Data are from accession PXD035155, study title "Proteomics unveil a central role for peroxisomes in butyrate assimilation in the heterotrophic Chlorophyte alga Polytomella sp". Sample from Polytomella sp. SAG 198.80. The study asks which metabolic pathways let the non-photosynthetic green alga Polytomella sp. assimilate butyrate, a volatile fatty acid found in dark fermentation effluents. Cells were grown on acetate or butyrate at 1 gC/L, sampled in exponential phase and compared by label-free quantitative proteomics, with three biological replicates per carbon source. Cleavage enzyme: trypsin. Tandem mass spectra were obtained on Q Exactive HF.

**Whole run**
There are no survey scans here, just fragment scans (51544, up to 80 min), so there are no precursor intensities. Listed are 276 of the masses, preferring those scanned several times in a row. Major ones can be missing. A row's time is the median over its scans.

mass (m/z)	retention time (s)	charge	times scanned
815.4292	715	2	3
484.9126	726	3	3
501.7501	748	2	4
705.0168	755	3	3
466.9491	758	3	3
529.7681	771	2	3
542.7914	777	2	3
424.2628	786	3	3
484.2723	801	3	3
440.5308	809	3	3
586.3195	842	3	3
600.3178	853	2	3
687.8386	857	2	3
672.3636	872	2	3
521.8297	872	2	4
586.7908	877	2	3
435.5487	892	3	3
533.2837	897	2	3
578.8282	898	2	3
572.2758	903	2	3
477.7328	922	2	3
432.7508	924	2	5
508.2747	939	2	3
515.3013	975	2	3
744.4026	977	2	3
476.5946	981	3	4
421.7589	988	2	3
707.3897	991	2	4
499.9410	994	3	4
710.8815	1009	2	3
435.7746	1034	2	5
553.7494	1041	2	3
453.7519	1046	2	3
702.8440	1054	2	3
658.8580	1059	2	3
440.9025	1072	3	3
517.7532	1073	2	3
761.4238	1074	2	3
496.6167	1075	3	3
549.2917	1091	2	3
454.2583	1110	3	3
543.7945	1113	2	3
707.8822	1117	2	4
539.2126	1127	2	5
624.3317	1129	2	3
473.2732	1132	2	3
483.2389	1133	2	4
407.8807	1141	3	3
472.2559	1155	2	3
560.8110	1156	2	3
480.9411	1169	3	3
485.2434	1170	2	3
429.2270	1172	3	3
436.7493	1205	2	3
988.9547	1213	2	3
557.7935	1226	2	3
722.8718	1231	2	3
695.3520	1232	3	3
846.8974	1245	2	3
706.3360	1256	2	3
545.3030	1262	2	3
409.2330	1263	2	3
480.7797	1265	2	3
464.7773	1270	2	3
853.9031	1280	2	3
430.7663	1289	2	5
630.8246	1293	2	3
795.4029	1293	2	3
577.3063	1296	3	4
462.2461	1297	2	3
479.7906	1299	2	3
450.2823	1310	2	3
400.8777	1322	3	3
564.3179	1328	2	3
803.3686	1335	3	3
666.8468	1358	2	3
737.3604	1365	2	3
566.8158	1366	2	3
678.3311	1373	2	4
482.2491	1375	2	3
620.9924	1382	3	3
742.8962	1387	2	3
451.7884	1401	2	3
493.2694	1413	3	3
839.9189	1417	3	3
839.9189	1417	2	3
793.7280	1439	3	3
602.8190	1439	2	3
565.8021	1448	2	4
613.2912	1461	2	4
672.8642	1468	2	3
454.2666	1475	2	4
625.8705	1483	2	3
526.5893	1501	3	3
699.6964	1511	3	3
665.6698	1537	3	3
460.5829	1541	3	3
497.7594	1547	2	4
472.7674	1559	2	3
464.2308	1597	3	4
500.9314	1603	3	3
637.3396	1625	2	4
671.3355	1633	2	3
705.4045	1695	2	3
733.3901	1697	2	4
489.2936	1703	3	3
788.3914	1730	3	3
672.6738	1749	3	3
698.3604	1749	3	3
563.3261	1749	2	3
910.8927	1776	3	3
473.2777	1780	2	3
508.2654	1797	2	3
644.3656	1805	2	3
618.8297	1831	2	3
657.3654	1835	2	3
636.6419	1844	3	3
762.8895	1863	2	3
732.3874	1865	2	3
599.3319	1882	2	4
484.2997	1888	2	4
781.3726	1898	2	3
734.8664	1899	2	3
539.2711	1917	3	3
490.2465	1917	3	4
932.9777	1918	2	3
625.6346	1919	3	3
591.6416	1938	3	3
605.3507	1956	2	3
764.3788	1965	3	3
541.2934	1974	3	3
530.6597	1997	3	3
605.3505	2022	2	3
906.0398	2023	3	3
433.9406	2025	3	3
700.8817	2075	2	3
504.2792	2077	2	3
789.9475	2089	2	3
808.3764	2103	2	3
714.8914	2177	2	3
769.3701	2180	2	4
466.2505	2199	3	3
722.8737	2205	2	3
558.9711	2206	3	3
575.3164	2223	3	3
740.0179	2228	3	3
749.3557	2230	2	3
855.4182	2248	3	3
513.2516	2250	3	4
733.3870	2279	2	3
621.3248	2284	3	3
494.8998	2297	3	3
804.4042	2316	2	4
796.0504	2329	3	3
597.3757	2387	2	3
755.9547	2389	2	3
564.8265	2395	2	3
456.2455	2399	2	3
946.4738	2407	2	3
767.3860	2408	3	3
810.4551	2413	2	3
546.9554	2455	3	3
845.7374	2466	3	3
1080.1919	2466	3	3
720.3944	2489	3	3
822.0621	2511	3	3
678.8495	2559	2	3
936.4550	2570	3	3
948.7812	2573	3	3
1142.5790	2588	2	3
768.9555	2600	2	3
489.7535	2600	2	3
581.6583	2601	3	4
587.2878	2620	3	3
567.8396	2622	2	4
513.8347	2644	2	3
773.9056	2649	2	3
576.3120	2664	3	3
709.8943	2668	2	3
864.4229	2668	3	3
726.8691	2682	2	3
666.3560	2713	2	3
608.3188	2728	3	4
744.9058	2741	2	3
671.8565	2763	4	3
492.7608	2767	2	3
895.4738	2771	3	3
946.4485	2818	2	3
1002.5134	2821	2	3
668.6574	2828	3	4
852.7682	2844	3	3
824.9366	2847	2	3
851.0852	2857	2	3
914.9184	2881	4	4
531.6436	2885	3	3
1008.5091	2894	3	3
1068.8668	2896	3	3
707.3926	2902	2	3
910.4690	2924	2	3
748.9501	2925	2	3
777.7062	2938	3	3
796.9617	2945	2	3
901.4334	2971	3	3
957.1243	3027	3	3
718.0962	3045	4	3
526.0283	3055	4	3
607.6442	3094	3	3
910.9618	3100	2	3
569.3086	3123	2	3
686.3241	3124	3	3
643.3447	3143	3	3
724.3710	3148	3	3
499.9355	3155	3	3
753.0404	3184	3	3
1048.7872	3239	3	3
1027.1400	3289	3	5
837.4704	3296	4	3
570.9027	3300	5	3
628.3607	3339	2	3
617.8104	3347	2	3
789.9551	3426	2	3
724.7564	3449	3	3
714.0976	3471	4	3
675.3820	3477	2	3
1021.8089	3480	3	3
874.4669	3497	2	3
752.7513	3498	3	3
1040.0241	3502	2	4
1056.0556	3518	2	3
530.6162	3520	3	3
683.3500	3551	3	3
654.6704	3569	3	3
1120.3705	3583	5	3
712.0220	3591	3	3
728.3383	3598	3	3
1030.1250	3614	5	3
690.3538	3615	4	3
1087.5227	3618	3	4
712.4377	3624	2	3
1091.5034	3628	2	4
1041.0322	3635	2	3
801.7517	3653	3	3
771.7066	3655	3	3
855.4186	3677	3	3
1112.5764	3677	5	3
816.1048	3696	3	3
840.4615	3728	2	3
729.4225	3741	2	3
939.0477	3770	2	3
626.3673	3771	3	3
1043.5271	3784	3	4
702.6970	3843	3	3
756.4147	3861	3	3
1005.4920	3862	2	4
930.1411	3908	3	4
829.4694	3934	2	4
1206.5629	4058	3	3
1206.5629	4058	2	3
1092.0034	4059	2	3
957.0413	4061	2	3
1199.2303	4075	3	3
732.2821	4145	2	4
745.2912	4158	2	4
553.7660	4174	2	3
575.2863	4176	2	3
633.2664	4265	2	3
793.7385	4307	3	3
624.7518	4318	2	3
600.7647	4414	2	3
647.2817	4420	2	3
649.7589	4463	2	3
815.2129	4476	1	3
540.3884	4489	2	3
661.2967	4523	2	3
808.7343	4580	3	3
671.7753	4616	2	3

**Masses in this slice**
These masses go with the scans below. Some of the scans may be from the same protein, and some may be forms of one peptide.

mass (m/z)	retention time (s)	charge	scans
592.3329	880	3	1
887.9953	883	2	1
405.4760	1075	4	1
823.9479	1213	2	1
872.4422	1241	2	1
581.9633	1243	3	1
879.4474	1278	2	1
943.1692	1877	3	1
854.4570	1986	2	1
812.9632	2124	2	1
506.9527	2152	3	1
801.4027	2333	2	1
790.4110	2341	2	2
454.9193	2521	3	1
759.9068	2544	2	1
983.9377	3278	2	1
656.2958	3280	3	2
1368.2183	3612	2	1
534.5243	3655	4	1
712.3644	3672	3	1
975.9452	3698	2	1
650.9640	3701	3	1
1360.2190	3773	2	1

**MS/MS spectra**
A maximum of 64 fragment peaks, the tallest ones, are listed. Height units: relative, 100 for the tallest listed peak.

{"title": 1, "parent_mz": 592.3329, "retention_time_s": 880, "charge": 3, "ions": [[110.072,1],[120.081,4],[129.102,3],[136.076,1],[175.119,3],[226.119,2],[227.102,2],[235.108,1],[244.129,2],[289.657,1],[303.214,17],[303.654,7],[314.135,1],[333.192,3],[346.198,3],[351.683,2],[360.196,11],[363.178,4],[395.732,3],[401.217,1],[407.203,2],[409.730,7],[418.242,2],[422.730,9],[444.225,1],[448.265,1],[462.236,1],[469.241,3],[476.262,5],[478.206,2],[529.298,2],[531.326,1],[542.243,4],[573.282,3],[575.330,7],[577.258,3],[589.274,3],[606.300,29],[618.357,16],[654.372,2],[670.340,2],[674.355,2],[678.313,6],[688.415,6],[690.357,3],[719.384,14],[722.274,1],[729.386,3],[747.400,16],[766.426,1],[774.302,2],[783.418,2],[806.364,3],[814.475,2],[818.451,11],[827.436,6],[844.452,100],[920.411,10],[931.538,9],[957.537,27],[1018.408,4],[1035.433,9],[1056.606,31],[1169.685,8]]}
Potential peptides:
  KDPQHIVLPESLDKR: 0.99
From: Phosphate acetyltransferase (PPAR00522_LOCUS16379, A0A7S0VCB8, Polytomella parva)
Peak labels: 844.45 = y7, 1056.61 = y9, 606.30 = b5, 957.54 = y8, 303.21 = y2, 618.36 = y5, 747.40 = y6, 719.38 = b6, 818.45 = b7, 360.20 = b6++, 422.73 = y7++, 931.54 = b8, 1169.69 = y10, 303.65 = b5++, 575.33 = PQHIV internal, 409.73 = b7++, 688.42 = PQHIVL internal, 476.26 = PQHI internal, 542.24 = PESLD internal, 363.18 = PQH internal, 469.24 = b4, 175.12 = y1, 589.27 = b5-NH3, 729.39 = y6-H2O, 244.13 = b2, 226.12 = b2-H2O, 478.21 = DPQH internal, 670.34 = PESLDK internal, 227.10 = b2-NH3, 351.68 = b6-NH3++, 418.24 = y3, 110.07 = imm H, 314.14 = PES internal, 531.33 = y4, 401.22 = y3-NH3

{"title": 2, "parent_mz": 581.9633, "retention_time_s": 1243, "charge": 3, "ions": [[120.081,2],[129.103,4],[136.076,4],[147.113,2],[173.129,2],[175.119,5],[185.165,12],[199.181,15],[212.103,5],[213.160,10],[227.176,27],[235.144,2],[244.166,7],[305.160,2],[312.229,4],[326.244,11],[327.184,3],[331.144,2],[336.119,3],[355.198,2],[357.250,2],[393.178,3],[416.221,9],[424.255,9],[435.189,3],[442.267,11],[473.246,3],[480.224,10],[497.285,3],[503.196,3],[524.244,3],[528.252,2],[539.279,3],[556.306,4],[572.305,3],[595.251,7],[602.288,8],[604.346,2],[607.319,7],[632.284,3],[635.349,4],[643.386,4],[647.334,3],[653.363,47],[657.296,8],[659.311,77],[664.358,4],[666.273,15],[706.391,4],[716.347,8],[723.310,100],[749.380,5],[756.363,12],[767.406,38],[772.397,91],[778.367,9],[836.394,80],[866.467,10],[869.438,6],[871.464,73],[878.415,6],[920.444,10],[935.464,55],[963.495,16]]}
Potential peptides:
  VLVYGDC(cam)AVNPNPTPK: 0.99
From: Phosphate acetyltransferase (PPAR00522_LOCUS16379, A0A7S0VCB8, Polytomella parva)
Peak labels: 653.36 = y6, 767.41 = y7, 185.17 = a2, 442.27 = y4, 866.47 = y8, 213.16 = b2, 424.26 = y4-H2O, 244.17 = y2, 878.42 = b8, 136.08 = imm Y, 556.31 = y5, 129.10 = y1-H2O, 635.35 = y6-H2O, 312.23 = b3, 647.33 = b6, 327.18 = y6++, 539.28 = y5-NH3, 147.11 = y1
Looks chimeric with: ILVIGADAM(ox)SR, charge 2, m/z 581.32; its peaks: 175.12 = y1, 227.18 = b2, 326.24 = b3, 480.22 = y4, 595.25 = y5, 723.31 = y7, 836.39 = y8, 935.46 = y9

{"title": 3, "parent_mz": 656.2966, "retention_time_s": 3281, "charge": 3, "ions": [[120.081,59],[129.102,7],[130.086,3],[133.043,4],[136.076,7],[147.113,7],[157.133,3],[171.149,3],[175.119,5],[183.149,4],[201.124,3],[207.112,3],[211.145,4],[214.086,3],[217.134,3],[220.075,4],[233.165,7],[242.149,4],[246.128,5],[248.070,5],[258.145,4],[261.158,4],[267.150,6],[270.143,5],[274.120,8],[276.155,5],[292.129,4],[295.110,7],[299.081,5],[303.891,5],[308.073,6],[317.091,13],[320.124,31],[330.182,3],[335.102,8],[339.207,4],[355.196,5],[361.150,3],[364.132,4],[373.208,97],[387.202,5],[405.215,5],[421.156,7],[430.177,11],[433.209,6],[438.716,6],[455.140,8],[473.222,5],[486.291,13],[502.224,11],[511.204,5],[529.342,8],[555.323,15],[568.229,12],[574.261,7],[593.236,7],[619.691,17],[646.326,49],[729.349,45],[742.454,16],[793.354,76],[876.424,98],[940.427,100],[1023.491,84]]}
Potential peptides:
  GDFLC(cam)SSIFFM(ox)C(cam)LPEK: 0.99
From: Phosphate acetyltransferase (PPAR00522_LOCUS16379, A0A7S0VCB8, Polytomella parva)
Peak labels: 940.43 = y7, 876.42 = y7-CH4SO, 373.21 = y3, 1023.49 = y8-CH4SO, 793.35 = y6, 120.08 = imm F, 646.33 = y5, 320.12 = b3, 486.29 = y4, 317.09 = C(cam)SS-H2O internal, 568.23 = FM(ox)C(cam)L internal, 274.12 = LC(cam) internal, 335.10 = C(cam)SS internal, 455.14 = FM(ox)C(cam) internal, 593.24 = b5, 421.16 = M(ox)C(cam)L internal, 129.10 = y1-H2O, 233.17 = FL-CO internal, 295.11 = FM(ox) internal, 147.11 = y1, 308.07 = M(ox)C(cam) internal, 433.21 = b4, 405.22 = a4, 276.16 = y2, 355.20 = y3-H2O, 246.13 = LC(cam)-CO internal, 248.07 = C(cam)S internal, 261.16 = FL internal, 183.15 = LP-CO internal, 258.15 = y2-H2O, 292.13 = a3, 211.15 = LP internal, 133.04 = imm C(cam), 220.08 = C(cam)S-CO internal, 201.12 = SI internal, 130.09 = y1-NH3

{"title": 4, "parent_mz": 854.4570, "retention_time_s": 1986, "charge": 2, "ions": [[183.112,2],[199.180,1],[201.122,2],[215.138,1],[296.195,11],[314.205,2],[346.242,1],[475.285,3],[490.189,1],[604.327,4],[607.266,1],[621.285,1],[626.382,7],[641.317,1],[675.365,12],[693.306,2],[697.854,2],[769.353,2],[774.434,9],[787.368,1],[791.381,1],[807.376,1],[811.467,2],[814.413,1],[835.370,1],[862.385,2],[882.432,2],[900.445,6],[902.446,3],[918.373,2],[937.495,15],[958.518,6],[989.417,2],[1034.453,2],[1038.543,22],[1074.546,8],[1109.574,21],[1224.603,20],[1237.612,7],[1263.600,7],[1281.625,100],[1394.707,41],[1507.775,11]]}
Potential peptides:
  VTLLGDATYVAEEAKK: 0.99
From: Phosphate acetyltransferase (PPAR00522_LOCUS16379, A0A7S0VCB8, Polytomella parva)
Peak labels: 1281.63 = y12, 1394.71 = y13, 1038.54 = y9, 1109.57 = y10, 1224.60 = y11, 937.50 = y8, 675.37 = y6, 296.20 = b3-H2O, 774.43 = y7, 604.33 = y5, 475.29 = y4, 697.85 = y13++, 183.11 = b2-H2O, 314.21 = b3, 201.12 = b2, 641.32 = y12++, 346.24 = y3, 215.14 = TL internal

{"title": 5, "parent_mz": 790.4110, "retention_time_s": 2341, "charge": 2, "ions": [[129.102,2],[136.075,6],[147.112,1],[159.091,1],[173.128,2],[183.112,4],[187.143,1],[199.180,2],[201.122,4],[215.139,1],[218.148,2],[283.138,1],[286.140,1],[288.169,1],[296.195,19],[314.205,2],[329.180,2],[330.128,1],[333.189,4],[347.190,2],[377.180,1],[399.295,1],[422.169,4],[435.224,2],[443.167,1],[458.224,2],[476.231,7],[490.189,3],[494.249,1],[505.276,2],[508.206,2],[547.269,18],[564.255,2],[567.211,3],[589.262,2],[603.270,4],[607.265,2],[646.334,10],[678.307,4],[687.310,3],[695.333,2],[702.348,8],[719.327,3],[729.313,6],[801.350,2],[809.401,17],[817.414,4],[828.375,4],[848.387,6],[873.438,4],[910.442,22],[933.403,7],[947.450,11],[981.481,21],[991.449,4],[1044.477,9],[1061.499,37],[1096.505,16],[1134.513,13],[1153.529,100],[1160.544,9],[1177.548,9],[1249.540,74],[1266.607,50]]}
Against scan 4, this peptide measures about 128.09 Da lighter. The peaks in common include that scan's b2 and b3. Shifted by that mass: scan 4's y3 to 218.15 (y2 here), y4 to 347.19 (y3 here), y5 to 476.23 (y4 here), y6 to 547.27 (y5 here), y7 to 646.33 (y6 here).
Potential peptides:
  VTLLGDATYVAEEAK: 0.99
From: Phosphate acetyltransferase (PPAR00522_LOCUS16379, A0A7S0VCB8, Polytomella parva)
Peak labels: 1153.53 = y11, 1266.61 = y12, 910.44 = y8, 981.48 = y9, 296.20 = b3-H2O, 547.27 = y5, 809.40 = y7, 1096.51 = y10, 646.33 = y6, 476.23 = y4, 136.08 = imm Y, 183.11 = b2-H2O, 201.12 = b2, 314.21 = b3, 329.18 = y3-H2O, 458.22 = y4-H2O, 347.19 = y3, 173.13 = a2, 129.10 = y1-H2O, 218.15 = y2, 215.14 = TL internal, 187.14 = TL-CO internal, 147.11 = y1, 330.13 = AEE internal, 286.14 = LGD internal

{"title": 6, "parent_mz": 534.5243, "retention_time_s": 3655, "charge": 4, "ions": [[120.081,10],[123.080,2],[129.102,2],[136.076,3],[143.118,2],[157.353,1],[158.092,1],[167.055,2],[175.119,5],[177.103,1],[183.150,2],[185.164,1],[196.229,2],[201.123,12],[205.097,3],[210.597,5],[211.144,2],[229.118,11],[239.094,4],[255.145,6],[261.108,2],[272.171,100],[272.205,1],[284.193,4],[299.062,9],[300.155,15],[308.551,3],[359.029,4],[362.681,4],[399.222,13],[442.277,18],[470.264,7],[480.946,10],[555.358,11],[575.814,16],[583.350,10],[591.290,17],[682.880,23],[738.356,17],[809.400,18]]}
Potential peptides:
  DLAVIAINSADTAAAFGFDPR: 0.90
From: Phosphate acetyltransferase (PPAR00522_LOCUS16379, A0A7S0VCB8, Polytomella parva)
Peak labels: 272.17 = y2, 809.40 = y7, 591.29 = y5, 738.36 = y6, 300.16 = b3, 399.22 = b4, 201.12 = a2, 229.12 = b2, 120.08 = imm F, 583.35 = b6, 255.15 = y2-NH3, 175.12 = y1, 205.10 = FG internal, 177.10 = FG-CO internal, 158.09 = y1-NH3

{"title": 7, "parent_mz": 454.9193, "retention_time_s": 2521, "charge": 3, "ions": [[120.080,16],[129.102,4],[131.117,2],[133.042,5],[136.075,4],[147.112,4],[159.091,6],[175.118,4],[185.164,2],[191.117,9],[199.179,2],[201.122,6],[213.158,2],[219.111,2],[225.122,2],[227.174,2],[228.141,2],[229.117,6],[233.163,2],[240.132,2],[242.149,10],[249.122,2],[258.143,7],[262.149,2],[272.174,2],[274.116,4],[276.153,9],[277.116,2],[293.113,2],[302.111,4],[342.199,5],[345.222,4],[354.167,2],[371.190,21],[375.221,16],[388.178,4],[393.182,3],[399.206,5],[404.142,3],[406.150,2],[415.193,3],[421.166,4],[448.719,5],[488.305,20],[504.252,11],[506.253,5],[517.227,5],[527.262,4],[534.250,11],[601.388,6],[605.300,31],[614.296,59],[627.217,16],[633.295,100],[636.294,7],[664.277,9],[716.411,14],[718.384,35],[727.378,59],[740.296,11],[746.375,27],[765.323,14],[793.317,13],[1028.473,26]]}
Potential peptides:
  LQEYIDILVEK: 0.99
From: Phosphate acetyltransferase (PPAR00522_LOCUS16379, A0A7S0VCB8, Polytomella parva)
Peak labels: 371.19 = b3, 488.31 = y4, 375.22 = y3, 716.41 = y6, 534.25 = b4, 242.15 = b2, 276.15 = y2, 258.14 = y2-H2O, 601.39 = y5, 517.23 = b4-NH3, 136.08 = imm Y, 129.10 = y1-H2O, 147.11 = y1, 225.12 = b2-NH3, 354.17 = b3-NH3

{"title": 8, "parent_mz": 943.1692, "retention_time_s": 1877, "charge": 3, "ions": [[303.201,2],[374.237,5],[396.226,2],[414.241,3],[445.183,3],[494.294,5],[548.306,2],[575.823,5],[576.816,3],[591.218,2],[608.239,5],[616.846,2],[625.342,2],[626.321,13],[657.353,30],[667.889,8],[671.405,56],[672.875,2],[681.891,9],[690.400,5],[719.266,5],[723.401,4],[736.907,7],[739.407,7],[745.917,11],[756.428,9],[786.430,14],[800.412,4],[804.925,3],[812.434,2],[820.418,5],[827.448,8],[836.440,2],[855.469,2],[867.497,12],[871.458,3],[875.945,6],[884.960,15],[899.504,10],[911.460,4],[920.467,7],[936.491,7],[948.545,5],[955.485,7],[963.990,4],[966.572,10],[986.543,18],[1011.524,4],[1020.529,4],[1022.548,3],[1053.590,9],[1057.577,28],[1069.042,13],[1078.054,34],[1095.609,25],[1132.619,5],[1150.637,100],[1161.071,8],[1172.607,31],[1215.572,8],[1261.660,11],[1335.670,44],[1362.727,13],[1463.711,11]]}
Potential peptides:
  EKRPDIKVEGPLQYDASIDPSIAGVK at M+2: 0.99
From: Phosphate acetyltransferase (PPAR00522_LOCUS16379, A0A7S0VCB8, Polytomella parva)
Peak labels: 671.41 = y7, 1335.67 = y13, 1078.05 = b19++, 1172.61 = y12, 1057.58 = y11, 1095.61 = b9, 986.54 = y10, 884.96 = b15++, 786.43 = y8, 626.32 = b5, 1069.04 = b19-H2O++, 867.50 = b7, 745.92 = b13++, 1463.71 = y14, 966.57 = b8, 899.50 = y9, 681.89 = b12++, 827.45 = b14++, 1161.07 = b21-H2O++, 739.41 = b6, 936.49 = prec-H2O+++, 736.91 = b13-H2O++, 920.47 = b16++, 955.49 = b17-NH3++, 875.95 = b15-H2O++, 948.55 = b8-H2O, 374.24 = y4, 1020.53 = b18++, 911.46 = b16-H2O++, 963.99 = b17++, 1011.52 = b18-H2O++, 414.24 = b3, 576.82 = b10++, 625.34 = b11++, 396.23 = b3-H2O, 303.20 = y3, 548.31 = b9++, 672.88 = b12-H2O++

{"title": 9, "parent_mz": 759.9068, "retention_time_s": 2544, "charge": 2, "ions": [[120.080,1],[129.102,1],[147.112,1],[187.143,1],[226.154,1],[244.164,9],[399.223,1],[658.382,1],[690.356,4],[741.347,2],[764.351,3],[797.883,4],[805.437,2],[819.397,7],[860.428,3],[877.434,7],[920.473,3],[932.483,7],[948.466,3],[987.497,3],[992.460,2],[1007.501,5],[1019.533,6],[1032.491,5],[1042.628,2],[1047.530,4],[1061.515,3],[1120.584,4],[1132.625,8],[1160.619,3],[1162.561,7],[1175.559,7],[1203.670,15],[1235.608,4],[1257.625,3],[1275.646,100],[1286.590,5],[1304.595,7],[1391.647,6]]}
Potential peptides: no peptide assigned

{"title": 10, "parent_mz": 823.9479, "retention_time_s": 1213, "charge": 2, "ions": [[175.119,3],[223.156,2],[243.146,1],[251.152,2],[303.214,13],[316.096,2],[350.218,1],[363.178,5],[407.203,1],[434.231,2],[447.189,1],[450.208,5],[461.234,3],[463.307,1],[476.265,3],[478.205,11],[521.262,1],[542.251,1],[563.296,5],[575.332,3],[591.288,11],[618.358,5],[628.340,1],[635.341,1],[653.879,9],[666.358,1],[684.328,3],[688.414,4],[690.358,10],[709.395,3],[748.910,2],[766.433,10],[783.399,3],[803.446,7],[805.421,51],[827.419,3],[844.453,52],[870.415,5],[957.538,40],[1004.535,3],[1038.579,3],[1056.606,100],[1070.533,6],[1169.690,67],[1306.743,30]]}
Compared with scan 1, the neutral mass is about 128.10 Da lighter. Recurring here: that scan's y1, y2, y5, y7, y8, y9 and y10. Shifted by that mass: that scan's b5 to 478.21 (b4 here), b6 to 591.29 (b5 here), b7 to 690.36 (b6 here), b8 to 803.45 (b7 here).
Potential peptides:
  DPQHIVLPESLDKR: 0.99
From: Phosphate acetyltransferase (PPAR00522_LOCUS16379, A0A7S0VCB8, Polytomella parva)
Peak labels: 1056.61 = y9, 1169.69 = y10, 844.45 = y7, 957.54 = y8, 1306.74 = y11, 303.21 = y2, 478.21 = b4, 591.29 = b5, 690.36 = b6, 766.43 = y13++, 653.88 = y11++, 803.45 = b7, 618.36 = y5, 450.21 = a4, 563.30 = a5, 363.18 = PQH internal, 688.41 = PQHIVL internal, 575.33 = PQHIV internal, 476.27 = PQHI internal, 709.40 = y12-NH3++, 827.42 = y7-NH3, 175.12 = y1, 223.16 = HI-CO internal, 251.15 = HI internal, 463.31 = HIVL internal, 350.22 = HIV internal

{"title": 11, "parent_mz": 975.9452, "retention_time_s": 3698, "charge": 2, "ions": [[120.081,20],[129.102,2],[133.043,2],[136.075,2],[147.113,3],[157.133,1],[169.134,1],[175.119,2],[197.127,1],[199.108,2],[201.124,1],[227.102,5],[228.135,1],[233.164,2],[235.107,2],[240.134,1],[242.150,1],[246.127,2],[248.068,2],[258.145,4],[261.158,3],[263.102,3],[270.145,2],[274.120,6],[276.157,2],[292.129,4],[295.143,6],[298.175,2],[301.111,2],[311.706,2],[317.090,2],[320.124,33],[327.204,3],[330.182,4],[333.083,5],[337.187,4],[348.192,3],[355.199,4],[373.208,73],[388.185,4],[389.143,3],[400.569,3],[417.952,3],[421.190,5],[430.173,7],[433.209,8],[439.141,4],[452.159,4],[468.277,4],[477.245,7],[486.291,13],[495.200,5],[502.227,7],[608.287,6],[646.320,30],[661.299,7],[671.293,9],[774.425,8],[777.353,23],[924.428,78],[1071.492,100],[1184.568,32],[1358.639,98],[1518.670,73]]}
Relative to scan 3, this peptide measures about 15.99 Da lighter. Shared peaks include that scan's b3, b4, y1, y2, y3, y4 and y5. Moved by the same mass: scan 3's y6 to 777.35, y7 to 924.43.
Potential peptides:
  GDFLC(cam)SSIFFMC(cam)LPEK: 0.99
From: Phosphate acetyltransferase (PPAR00522_LOCUS16379, A0A7S0VCB8, Polytomella parva)
Peak labels: 1071.49 = y8, 1358.64 = y11, 924.43 = y7, 1518.67 = y12, 373.21 = y3, 320.12 = b3, 1184.57 = y9, 646.32 = y5, 777.35 = y6, 120.08 = imm F, 486.29 = y4, 433.21 = b4, 274.12 = LC(cam) internal, 295.14 = FF internal, 227.10 = PE internal, 421.19 = FLC(cam) internal, 468.28 = y4-H2O, 292.13 = a3, 355.20 = y3-H2O, 330.18 = SIF-H2O internal, 258.15 = y2-H2O, 147.11 = y1, 261.16 = FL internal, 348.19 = SIF internal, 263.10 = DF internal, 276.16 = y2, 199.11 = PE-CO internal, 233.16 = FL-CO internal, 248.07 = C(cam)S internal, 129.10 = y1-H2O, 235.11 = DF-CO internal, 133.04 = imm C(cam), 246.13 = LC(cam)-CO internal, 201.12 = SI internal

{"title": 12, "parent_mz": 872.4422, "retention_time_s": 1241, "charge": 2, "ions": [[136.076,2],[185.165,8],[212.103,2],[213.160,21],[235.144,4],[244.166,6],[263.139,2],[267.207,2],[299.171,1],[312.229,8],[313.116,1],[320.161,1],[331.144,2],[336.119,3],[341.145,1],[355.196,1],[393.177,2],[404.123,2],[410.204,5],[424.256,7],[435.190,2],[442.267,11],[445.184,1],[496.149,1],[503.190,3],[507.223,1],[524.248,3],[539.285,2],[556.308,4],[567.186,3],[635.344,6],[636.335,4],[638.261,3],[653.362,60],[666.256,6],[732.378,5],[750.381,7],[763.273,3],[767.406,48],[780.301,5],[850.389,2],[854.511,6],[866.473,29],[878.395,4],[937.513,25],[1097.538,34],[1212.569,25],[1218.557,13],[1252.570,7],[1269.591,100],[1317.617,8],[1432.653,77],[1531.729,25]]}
The same neutral mass as scan 2, in a different charge state and at about the same time. Shared peaks include scan 2's b2, b3, y2, y4, y5, y6, y7 and y8.
Potential peptides:
  VLVYGDC(cam)AVNPNPTPK: 0.99
From: Phosphate acetyltransferase (PPAR00522_LOCUS16379, A0A7S0VCB8, Polytomella parva)
Peak labels: 1269.59 = y12, 1432.65 = y13, 653.36 = y6, 767.41 = y7, 1097.54 = y10, 866.47 = y8, 937.51 = y9, 1531.73 = y14, 1212.57 = y11, 213.16 = b2, 442.27 = y4, 185.17 = a2, 312.23 = b3, 750.38 = y7-NH3, 424.26 = y4-H2O, 1252.57 = y12-NH3, 244.17 = y2, 410.20 = PNPT internal, 556.31 = y5, 636.34 = y6-NH3, 235.14 = VY-CO internal, 336.12 = YGD internal, 331.14 = C(cam)AV internal, 539.29 = y5-NH3, 404.12 = GDC(cam)A internal, 212.10 = NP internal, 136.08 = imm Y, 435.19 = VYGD internal, 263.14 = VY internal, 445.18 = C(cam)AVN internal, 320.16 = VYG internal, 496.15 = YGDC(cam) internal

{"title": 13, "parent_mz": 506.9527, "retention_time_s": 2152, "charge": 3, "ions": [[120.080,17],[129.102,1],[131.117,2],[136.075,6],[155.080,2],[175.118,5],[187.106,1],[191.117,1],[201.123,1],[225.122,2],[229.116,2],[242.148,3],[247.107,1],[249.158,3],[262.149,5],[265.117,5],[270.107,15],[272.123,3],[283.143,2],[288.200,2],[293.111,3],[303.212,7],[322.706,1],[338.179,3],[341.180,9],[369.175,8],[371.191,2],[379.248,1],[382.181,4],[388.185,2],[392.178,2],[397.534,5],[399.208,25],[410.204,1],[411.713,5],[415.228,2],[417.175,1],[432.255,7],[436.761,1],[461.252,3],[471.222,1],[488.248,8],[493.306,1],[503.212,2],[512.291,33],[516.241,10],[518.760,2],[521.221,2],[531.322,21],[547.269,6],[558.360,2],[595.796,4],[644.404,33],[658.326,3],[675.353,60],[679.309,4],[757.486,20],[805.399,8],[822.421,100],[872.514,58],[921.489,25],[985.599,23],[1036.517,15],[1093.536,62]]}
Against scan 7, the neutral mass is about 156.10 Da heavier. Recurring here: scan 7's b2 and b3. Moved by the same mass: scan 7's y1 to 303.21 (y2 here), y2 to 432.26 (y3 here), y3 to 531.32 (y4 here), y4 to 644.40 (y5 here), y5 to 757.49 (y6 here).
Potential peptides:
  LQEYIDILVEKR: 0.99
From: Phosphate acetyltransferase (PPAR00522_LOCUS16379, A0A7S0VCB8, Polytomella parva)
Peak labels: 872.51 = y7, 644.40 = y5, 985.60 = y8, 531.32 = y4, 757.49 = y6, 516.24 = b4-H2O, 432.26 = y3, 303.21 = y2, 136.08 = imm Y, 175.12 = y1, 242.15 = b2, 392.18 = YID internal, 225.12 = b2-NH3, 521.22 = EYID internal, 371.19 = b3, 415.23 = y3-NH3, 379.25 = y6++, 493.31 = y8++, 436.76 = y7++, 322.71 = y5++

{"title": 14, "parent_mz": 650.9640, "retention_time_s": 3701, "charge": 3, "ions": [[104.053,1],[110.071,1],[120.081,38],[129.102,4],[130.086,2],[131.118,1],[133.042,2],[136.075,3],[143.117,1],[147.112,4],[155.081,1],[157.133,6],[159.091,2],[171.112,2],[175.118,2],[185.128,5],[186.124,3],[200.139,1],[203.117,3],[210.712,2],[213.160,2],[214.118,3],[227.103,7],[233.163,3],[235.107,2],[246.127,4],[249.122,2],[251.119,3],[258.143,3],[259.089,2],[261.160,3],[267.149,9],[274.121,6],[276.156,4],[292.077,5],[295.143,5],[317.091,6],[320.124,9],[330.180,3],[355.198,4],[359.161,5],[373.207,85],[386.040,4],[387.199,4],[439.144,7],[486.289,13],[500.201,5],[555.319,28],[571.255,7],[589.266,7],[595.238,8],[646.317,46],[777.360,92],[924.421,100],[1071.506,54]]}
The same neutral mass as scan 11, at another charge and at about the same time. The peaks in common include that scan's y1, y2, y3, y4, y5, y6, y7 and y8.
Potential peptides:
  GDFLC(cam)SSIFFMC(cam)LPEK: 0.99
From: Phosphate acetyltransferase (PPAR00522_LOCUS16379, A0A7S0VCB8, Polytomella parva)
Peak labels: 924.42 = y7, 777.36 = y6, 373.21 = y3, 1071.51 = y8, 646.32 = y5, 120.08 = imm F, 486.29 = y4, 267.15 = FF-CO internal, 320.12 = b3, 439.14 = FMC(cam) internal, 227.10 = PE internal, 274.12 = LC(cam) internal, 295.14 = FF internal, 292.08 = MC(cam) internal, 276.16 = y2, 147.11 = y1, 246.13 = LC(cam)-CO internal, 355.20 = y3-H2O, 129.10 = y1-H2O, 233.16 = FL-CO internal, 258.14 = y2-H2O, 261.16 = FL internal, 133.04 = imm C(cam), 130.09 = y1-NH3, 104.05 = imm M

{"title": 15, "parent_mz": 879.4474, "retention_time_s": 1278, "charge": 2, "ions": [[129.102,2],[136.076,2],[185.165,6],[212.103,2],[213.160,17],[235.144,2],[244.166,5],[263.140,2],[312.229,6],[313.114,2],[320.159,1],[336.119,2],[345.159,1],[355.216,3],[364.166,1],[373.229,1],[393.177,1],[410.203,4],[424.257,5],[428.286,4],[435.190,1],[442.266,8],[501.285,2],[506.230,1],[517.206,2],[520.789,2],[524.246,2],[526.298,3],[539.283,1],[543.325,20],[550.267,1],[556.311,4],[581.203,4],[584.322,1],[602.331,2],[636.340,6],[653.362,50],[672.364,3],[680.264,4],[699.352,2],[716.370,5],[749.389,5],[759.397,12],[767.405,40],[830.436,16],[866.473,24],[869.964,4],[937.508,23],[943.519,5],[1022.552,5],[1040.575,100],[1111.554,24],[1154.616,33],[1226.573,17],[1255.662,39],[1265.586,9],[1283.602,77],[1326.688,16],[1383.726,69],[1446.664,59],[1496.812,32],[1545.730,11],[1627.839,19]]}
Compared with scan 12, this peptide measures about 14.01 Da heavier. The peaks in common include that scan's b3, y2, y4, y5, y6, y7, y8 and y9. Moved by the same mass: scan 12's y10 to 1111.55, y11 to 1226.57, y12 to 1283.60, y13 to 1446.66, y14 to 1545.73.
Potential peptides:
  VLVYGDC(pam)AVNPNPTPK: 0.90
From: Phosphate acetyltransferase (PPAR00522_LOCUS16379, A0A7S0VCB8, Polytomella parva)
Peak labels: 1283.60 = y12, 1446.66 = y13, 653.36 = y6, 767.41 = y7, 866.47 = y8, 1111.55 = y10, 937.51 = y9, 1226.57 = y11, 213.16 = b2, 1545.73 = y14, 1265.59 = y12-H2O, 442.27 = y4, 636.34 = y6-NH3, 312.23 = b3, 185.17 = a2, 749.39 = y7-H2O, 424.26 = y4-H2O, 244.17 = y2, 410.20 = PNPT internal, 556.31 = y5, 336.12 = YGD internal, 235.14 = VY-CO internal, 136.08 = imm Y, 212.10 = NP internal, 129.10 = y1-H2O, 263.14 = VY internal, 345.16 = C(pam)AV internal, 435.19 = VYGD internal, 539.28 = y5-NH3, 320.16 = VYG internal

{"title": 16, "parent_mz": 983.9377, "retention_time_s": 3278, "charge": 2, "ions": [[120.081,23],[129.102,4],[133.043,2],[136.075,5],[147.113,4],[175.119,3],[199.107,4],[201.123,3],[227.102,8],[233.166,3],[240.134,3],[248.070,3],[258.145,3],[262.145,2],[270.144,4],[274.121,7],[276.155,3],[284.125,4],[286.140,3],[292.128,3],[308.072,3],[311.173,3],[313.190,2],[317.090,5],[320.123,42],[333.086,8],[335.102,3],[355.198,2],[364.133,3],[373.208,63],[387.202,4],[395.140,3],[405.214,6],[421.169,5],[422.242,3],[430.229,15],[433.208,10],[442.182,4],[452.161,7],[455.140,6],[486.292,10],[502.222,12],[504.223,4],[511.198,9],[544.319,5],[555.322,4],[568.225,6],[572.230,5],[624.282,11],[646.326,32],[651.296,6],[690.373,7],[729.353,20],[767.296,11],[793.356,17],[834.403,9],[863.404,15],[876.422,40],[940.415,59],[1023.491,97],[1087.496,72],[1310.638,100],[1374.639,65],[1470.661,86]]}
The same neutral mass as scan 3, in a different charge state and at about the same time. Recurring here: that scan's b4, y1, y2, y3, y4, y5, y6 and y7.
Potential peptides:
  GDFLC(cam)SSIFFM(ox)C(cam)LPEK: 0.99
From: Phosphate acetyltransferase (PPAR00522_LOCUS16379, A0A7S0VCB8, Polytomella parva)
Peak labels: 1310.64 = y11-CH4SO, 1023.49 = y8-CH4SO, 1087.50 = y8, 1374.64 = y11, 373.21 = y3, 940.42 = y7, 320.12 = b3, 876.42 = y7-CH4SO, 646.33 = y5, 120.08 = imm F, 793.36 = y6, 767.30 = b7, 433.21 = b4, 486.29 = y4, 227.10 = PE internal, 274.12 = LC(cam) internal, 405.21 = a4, 568.23 = FM(ox)C(cam)L internal, 455.14 = FM(ox)C(cam) internal, 317.09 = C(cam)SS-H2O internal, 442.18 = FFM(ox) internal, 147.11 = y1, 129.10 = y1-H2O, 199.11 = PE-CO internal, 292.13 = a3, 308.07 = M(ox)C(cam) internal, 248.07 = C(cam)S internal, 258.15 = y2-H2O, 276.16 = y2, 201.12 = SI internal, 335.10 = C(cam)SS internal, 355.20 = y3-H2O, 133.04 = imm C(cam)

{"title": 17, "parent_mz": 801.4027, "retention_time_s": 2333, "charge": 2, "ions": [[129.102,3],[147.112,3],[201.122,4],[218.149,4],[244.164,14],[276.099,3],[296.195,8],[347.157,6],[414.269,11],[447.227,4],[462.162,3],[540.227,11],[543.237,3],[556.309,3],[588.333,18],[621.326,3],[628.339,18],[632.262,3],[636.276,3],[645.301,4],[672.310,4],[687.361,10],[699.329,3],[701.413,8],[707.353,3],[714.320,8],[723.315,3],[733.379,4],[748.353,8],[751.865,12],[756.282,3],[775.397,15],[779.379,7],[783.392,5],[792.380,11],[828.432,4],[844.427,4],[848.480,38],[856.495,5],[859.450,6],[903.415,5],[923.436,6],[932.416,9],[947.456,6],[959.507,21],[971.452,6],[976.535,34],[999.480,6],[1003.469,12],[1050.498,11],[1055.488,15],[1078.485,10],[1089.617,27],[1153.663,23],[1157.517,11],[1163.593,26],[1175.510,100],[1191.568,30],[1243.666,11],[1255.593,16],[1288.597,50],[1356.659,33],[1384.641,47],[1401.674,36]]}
Against scan 5, this peptide measures about 21.98 Da heavier. Recurring here: scan 5's b2, y1 and y2. Moved by the same mass: scan 5's y8 to 932.42, y9 to 1003.47, y11 to 1175.51, y12 to 1288.60.
Potential peptides:
  VTLLGDATYVAEEAK with a sodium ion in place of a proton (+21.982 Da) (unlocalised): 0.90
From: Phosphate acetyltransferase (PPAR00522_LOCUS16379, A0A7S0VCB8, Polytomella parva)
Peak labels: 1175.51 = y11, 1288.60 = y12, 1384.64 = b13, 1401.67 = y13, 1356.66 = a13, 1255.59 = b12, 751.87 = y14++, 1003.47 = y9, 1157.52 = y11-H2O, 932.42 = y8, 296.20 = b3-H2O, 201.12 = b2, 218.15 = y2, 129.10 = y1-H2O, 147.11 = y1

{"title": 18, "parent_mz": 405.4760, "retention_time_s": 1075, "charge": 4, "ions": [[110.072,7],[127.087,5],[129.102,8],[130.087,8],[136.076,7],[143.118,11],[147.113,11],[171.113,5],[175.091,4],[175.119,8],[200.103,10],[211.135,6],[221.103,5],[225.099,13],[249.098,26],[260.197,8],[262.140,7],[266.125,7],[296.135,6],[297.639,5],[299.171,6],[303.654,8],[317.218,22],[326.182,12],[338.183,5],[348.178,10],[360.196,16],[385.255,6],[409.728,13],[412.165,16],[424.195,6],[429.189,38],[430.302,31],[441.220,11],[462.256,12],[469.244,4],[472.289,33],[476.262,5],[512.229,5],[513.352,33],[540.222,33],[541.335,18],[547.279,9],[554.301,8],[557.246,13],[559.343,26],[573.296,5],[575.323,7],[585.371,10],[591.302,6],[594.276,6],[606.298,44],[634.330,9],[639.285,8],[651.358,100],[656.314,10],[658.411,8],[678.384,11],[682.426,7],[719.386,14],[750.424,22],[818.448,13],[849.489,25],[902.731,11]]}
Compared with scan 1, this peptide measures about 156.10 Da lighter. The peaks in common include that scan's b4, b5, b5++, b6, b6++, b7 and b7++. Shifted by that mass: scan 1's y2 to 147.11 (y1 here), y3 to 262.14 (y2 here), y5 to 462.26 (y4 here), y6 to 591.30 (y5 here).
Potential peptides:
  KDPQHIVLPESLDK: 0.99
From: Phosphate acetyltransferase (PPAR00522_LOCUS16379, A0A7S0VCB8, Polytomella parva)
Peak labels: 606.30 = b5, 360.20 = b6++, 719.39 = b6, 409.73 = b7++, 818.45 = b7, 462.26 = y4, 147.11 = y1, 129.10 = y1-H2O, 303.65 = b5++, 130.09 = y1-NH3, 262.14 = y2, 110.07 = imm H, 591.30 = y5, 573.30 = y5-H2O, 469.24 = b4

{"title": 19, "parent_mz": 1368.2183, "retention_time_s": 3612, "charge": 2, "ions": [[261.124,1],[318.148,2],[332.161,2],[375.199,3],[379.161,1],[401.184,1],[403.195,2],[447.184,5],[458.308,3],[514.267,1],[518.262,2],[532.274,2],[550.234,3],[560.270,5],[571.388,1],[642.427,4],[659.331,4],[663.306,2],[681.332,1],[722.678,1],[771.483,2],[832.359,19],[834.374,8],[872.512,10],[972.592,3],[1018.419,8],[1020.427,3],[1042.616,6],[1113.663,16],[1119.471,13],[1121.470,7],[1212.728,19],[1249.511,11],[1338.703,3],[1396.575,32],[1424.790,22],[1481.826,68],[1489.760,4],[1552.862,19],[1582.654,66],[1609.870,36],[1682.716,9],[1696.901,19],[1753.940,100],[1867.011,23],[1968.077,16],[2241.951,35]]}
Potential peptides:
  VAM(ox)LSYSTLGSGAGPDVAAVTEAIAIVR: 0.99
From: Phosphate acetyltransferase (PPAR00522_LOCUS16379, A0A7S0VCB8, Polytomella parva)
Peak labels: 1753.94 = y19, 1481.83 = y15, 1609.87 = y17, 1867.01 = y20, 1424.79 = y14, 1696.90 = y18, 1212.73 = y12, 1552.86 = y16, 1968.08 = y21, 1113.66 = y11, 872.51 = y8, 1042.62 = y10, 642.43 = y6, 458.31 = y4, 518.26 = b5, 332.16 = AM(ox)L internal, 663.31 = b6-H2O, 771.48 = y7, 318.15 = b3, 681.33 = b6, 261.12 = M(ox)L internal, 571.39 = y5

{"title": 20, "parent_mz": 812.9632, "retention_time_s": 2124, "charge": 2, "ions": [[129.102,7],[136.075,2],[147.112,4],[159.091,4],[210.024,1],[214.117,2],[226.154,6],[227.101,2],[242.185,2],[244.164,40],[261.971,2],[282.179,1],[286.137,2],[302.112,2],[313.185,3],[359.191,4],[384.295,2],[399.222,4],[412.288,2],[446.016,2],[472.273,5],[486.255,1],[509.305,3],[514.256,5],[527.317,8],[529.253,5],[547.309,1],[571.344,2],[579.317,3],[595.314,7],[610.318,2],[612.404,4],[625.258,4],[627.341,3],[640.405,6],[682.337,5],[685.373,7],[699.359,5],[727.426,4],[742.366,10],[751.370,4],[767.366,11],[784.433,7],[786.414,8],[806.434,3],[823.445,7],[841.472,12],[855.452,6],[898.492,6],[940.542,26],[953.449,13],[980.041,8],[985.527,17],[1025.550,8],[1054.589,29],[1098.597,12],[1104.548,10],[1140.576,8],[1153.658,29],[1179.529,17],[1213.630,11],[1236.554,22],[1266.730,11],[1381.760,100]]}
Potential peptides:
  KLGLDLSNVNVIDPK: 0.99
From: Phosphate acetyltransferase (PPAR00522_LOCUS16379, A0A7S0VCB8, Polytomella parva)
Peak labels: 1381.76 = b13, 244.16 = y2, 1153.66 = b11, 1054.59 = b10, 940.54 = b9, 985.53 = y9, 841.47 = b8, 1098.60 = y10, 1266.73 = b12, 1213.63 = y11, 527.32 = b5, 129.10 = y1-H2O, 685.37 = y6, 640.41 = b6, 898.49 = y8, 226.15 = y2-H2O, 472.27 = y4, 612.40 = a6, 147.11 = y1, 359.19 = y3, 727.43 = b7, 399.22 = LGLD internal, 313.19 = VNV internal, 509.31 = b5-H2O, 384.30 = a4, 412.29 = b4, 286.14 = GLD internal, 214.12 = NV internal, 571.34 = y5, 242.19 = b2, 282.18 = b3-NH3

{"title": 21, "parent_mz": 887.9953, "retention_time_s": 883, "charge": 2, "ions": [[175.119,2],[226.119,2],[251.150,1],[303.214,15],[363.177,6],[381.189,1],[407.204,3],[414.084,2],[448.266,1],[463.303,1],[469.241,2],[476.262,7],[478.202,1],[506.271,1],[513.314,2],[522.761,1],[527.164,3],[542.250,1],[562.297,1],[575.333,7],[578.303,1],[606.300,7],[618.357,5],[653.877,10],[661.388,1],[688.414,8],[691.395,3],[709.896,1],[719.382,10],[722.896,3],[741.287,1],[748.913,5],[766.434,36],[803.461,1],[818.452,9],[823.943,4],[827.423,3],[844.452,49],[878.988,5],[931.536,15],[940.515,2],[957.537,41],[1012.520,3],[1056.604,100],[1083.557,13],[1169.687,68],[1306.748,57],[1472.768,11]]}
Same neutral mass as scan 1, at another charge and at about the same time. Recurring here: scan 1's b8, y1, y2, y5, y7, y8, y9 and y10.
Potential peptides:
  KDPQHIVLPESLDKR: 0.99
From: Phosphate acetyltransferase (PPAR00522_LOCUS16379, A0A7S0VCB8, Polytomella parva)
Peak labels: 1056.60 = y9, 1169.69 = y10, 1306.75 = y11, 844.45 = y7, 957.54 = y8, 766.43 = y13++, 931.54 = b8, 303.21 = y2, 1472.77 = b13, 653.88 = y11++, 719.38 = b6, 818.45 = b7, 688.41 = PQHIVL internal, 476.26 = PQHI internal, 575.33 = PQHIV internal, 606.30 = b5, 363.18 = PQH internal, 618.36 = y5, 878.99 = prec-H2O++, 823.94 = y14++, 827.42 = y7-NH3, 469.24 = b4, 940.52 = y8-NH3, 175.12 = y1, 226.12 = b2-H2O, 513.31 = y4-H2O, 578.30 = a5, 478.20 = DPQH internal, 463.30 = HIVL internal, 251.15 = HI internal, 542.25 = PESLD internal

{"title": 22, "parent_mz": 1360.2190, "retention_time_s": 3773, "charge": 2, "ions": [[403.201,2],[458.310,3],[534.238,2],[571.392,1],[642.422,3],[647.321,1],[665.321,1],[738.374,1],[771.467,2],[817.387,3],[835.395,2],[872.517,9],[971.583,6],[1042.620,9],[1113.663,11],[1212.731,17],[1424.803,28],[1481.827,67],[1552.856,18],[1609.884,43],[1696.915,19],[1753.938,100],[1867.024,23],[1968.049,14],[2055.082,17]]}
Relative to scan 19, the neutral mass is about 16.00 Da lighter. The peaks in common include scan 19's y14, y15, y16, y17, y18, y19, y20 and y21. Shifted by that mass: scan 19's b6 to 665.32.
Potential peptides:
  VAMLSYSTLGSGAGPDVAAVTEAIAIVR: 0.99
From: Phosphate acetyltransferase (PPAR00522_LOCUS16379, A0A7S0VCB8, Polytomella parva)
Peak labels: 1753.94 = y19, 1481.83 = y15, 1609.88 = y17, 1424.80 = y14, 1867.02 = y20, 1696.92 = y18, 1552.86 = y16, 1212.73 = y12, 2055.08 = y22, 1968.05 = y21, 1113.66 = y11, 872.52 = y8, 1042.62 = y10, 971.58 = y9, 642.42 = y6, 458.31 = y4, 771.47 = y7, 403.20 = AMLS internal, 835.40 = b8-H2O, 665.32 = b6, 647.32 = b6-H2O, 571.39 = y5

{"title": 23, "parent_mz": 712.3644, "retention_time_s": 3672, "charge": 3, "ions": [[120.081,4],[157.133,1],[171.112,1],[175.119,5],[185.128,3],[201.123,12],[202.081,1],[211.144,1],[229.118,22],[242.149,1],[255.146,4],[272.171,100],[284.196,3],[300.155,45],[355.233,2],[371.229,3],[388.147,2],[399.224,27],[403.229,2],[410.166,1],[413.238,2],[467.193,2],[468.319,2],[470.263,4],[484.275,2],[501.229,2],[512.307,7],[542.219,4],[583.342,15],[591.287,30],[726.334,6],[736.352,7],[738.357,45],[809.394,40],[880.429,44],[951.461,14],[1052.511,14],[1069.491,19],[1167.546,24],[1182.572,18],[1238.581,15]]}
Same neutral mass as scan 6, at another charge and at about the same time. Shared peaks include scan 6's b3, b4, b6, y1, y2, y5, y6 and y7.
Potential peptides:
  DLAVIAINSADTAAAFGFDPR: 0.99
From: Phosphate acetyltransferase (PPAR00522_LOCUS16379, A0A7S0VCB8, Polytomella parva)
Peak labels: 272.17 = y2, 738.36 = y6, 300.16 = b3, 880.43 = y8, 809.39 = y7, 591.29 = y5, 399.22 = b4, 1167.55 = y11, 229.12 = b2, 1238.58 = y12, 583.34 = b6, 951.46 = y9, 1052.51 = y10, 201.12 = a2, 512.31 = b5, 175.12 = y1, 255.15 = y2-NH3, 120.08 = imm F, 284.20 = LAV internal, 371.23 = a4, 185.13 = LA internal, 355.23 = AVIA internal, 467.19 = FGFD internal, 388.15 = NSAD internal, 171.11 = AV internal, 157.13 = LA-CO internal, 202.08 = NS internal

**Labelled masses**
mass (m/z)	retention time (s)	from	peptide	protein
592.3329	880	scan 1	KDPQHIVLPESLDKR	Phosphate acetyltransferase (A0A7S0VCB8)
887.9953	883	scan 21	KDPQHIVLPESLDKR	Phosphate acetyltransferase (A0A7S0VCB8)
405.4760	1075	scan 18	KDPQHIVLPESLDK	Phosphate acetyltransferase (A0A7S0VCB8)
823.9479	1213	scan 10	DPQHIVLPESLDKR	Phosphate acetyltransferase (A0A7S0VCB8)
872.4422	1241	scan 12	VLVYGDC(cam)AVNPNPTPK	Phosphate acetyltransferase (A0A7S0VCB8)
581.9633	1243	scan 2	VLVYGDC(cam)AVNPNPTPK	Phosphate acetyltransferase (A0A7S0VCB8)
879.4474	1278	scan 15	VLVYGDC(pam)AVNPNPTPK	Phosphate acetyltransferase (A0A7S0VCB8)
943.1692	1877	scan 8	EKRPDIKVEGPLQYDASIDPSIAGVK at M+2	Phosphate acetyltransferase (A0A7S0VCB8)
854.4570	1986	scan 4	VTLLGDATYVAEEAKK	Phosphate acetyltransferase (A0A7S0VCB8)
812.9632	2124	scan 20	KLGLDLSNVNVIDPK	Phosphate acetyltransferase (A0A7S0VCB8)
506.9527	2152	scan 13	LQEYIDILVEKR	Phosphate acetyltransferase (A0A7S0VCB8)
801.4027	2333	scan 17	VTLLGDATYVAEEAK with a sodium ion in place of a proton (+21.982 Da); the site is not settled	Phosphate acetyltransferase (A0A7S0VCB8)
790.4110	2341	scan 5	VTLLGDATYVAEEAK	Phosphate acetyltransferase (A0A7S0VCB8)
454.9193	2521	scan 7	LQEYIDILVEK	Phosphate acetyltransferase (A0A7S0VCB8)
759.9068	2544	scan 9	not assigned	-
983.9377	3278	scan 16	GDFLC(cam)SSIFFM(ox)C(cam)LPEK	Phosphate acetyltransferase (A0A7S0VCB8)
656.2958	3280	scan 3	GDFLC(cam)SSIFFM(ox)C(cam)LPEK	Phosphate acetyltransferase (A0A7S0VCB8)
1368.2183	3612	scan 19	VAM(ox)LSYSTLGSGAGPDVAAVTEAIAIVR	Phosphate acetyltransferase (A0A7S0VCB8)
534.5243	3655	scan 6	DLAVIAINSADTAAAFGFDPR	Phosphate acetyltransferase (A0A7S0VCB8)
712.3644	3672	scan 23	DLAVIAINSADTAAAFGFDPR	Phosphate acetyltransferase (A0A7S0VCB8)
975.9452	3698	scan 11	GDFLC(cam)SSIFFMC(cam)LPEK	Phosphate acetyltransferase (A0A7S0VCB8)
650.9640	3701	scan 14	GDFLC(cam)SSIFFMC(cam)LPEK	Phosphate acetyltransferase (A0A7S0VCB8)
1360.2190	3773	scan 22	VAMLSYSTLGSGAGPDVAAVTEAIAIVR	Phosphate acetyltransferase (A0A7S0VCB8)

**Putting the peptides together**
- Scans 1, 2, 3, 4, 5, 6, 7, 8, 10, 11, 12, 13, 14, 15, 16, 17, 18, 19, 20, 21, 22 and 23: 13 peptides of Phosphate acetyltransferase (PPAR00522_LOCUS16379, A0A7S0VCB8, Polytomella parva). These scans cover residues 265-279, 295-324, 329-340 and 397-503 of its 583 residues.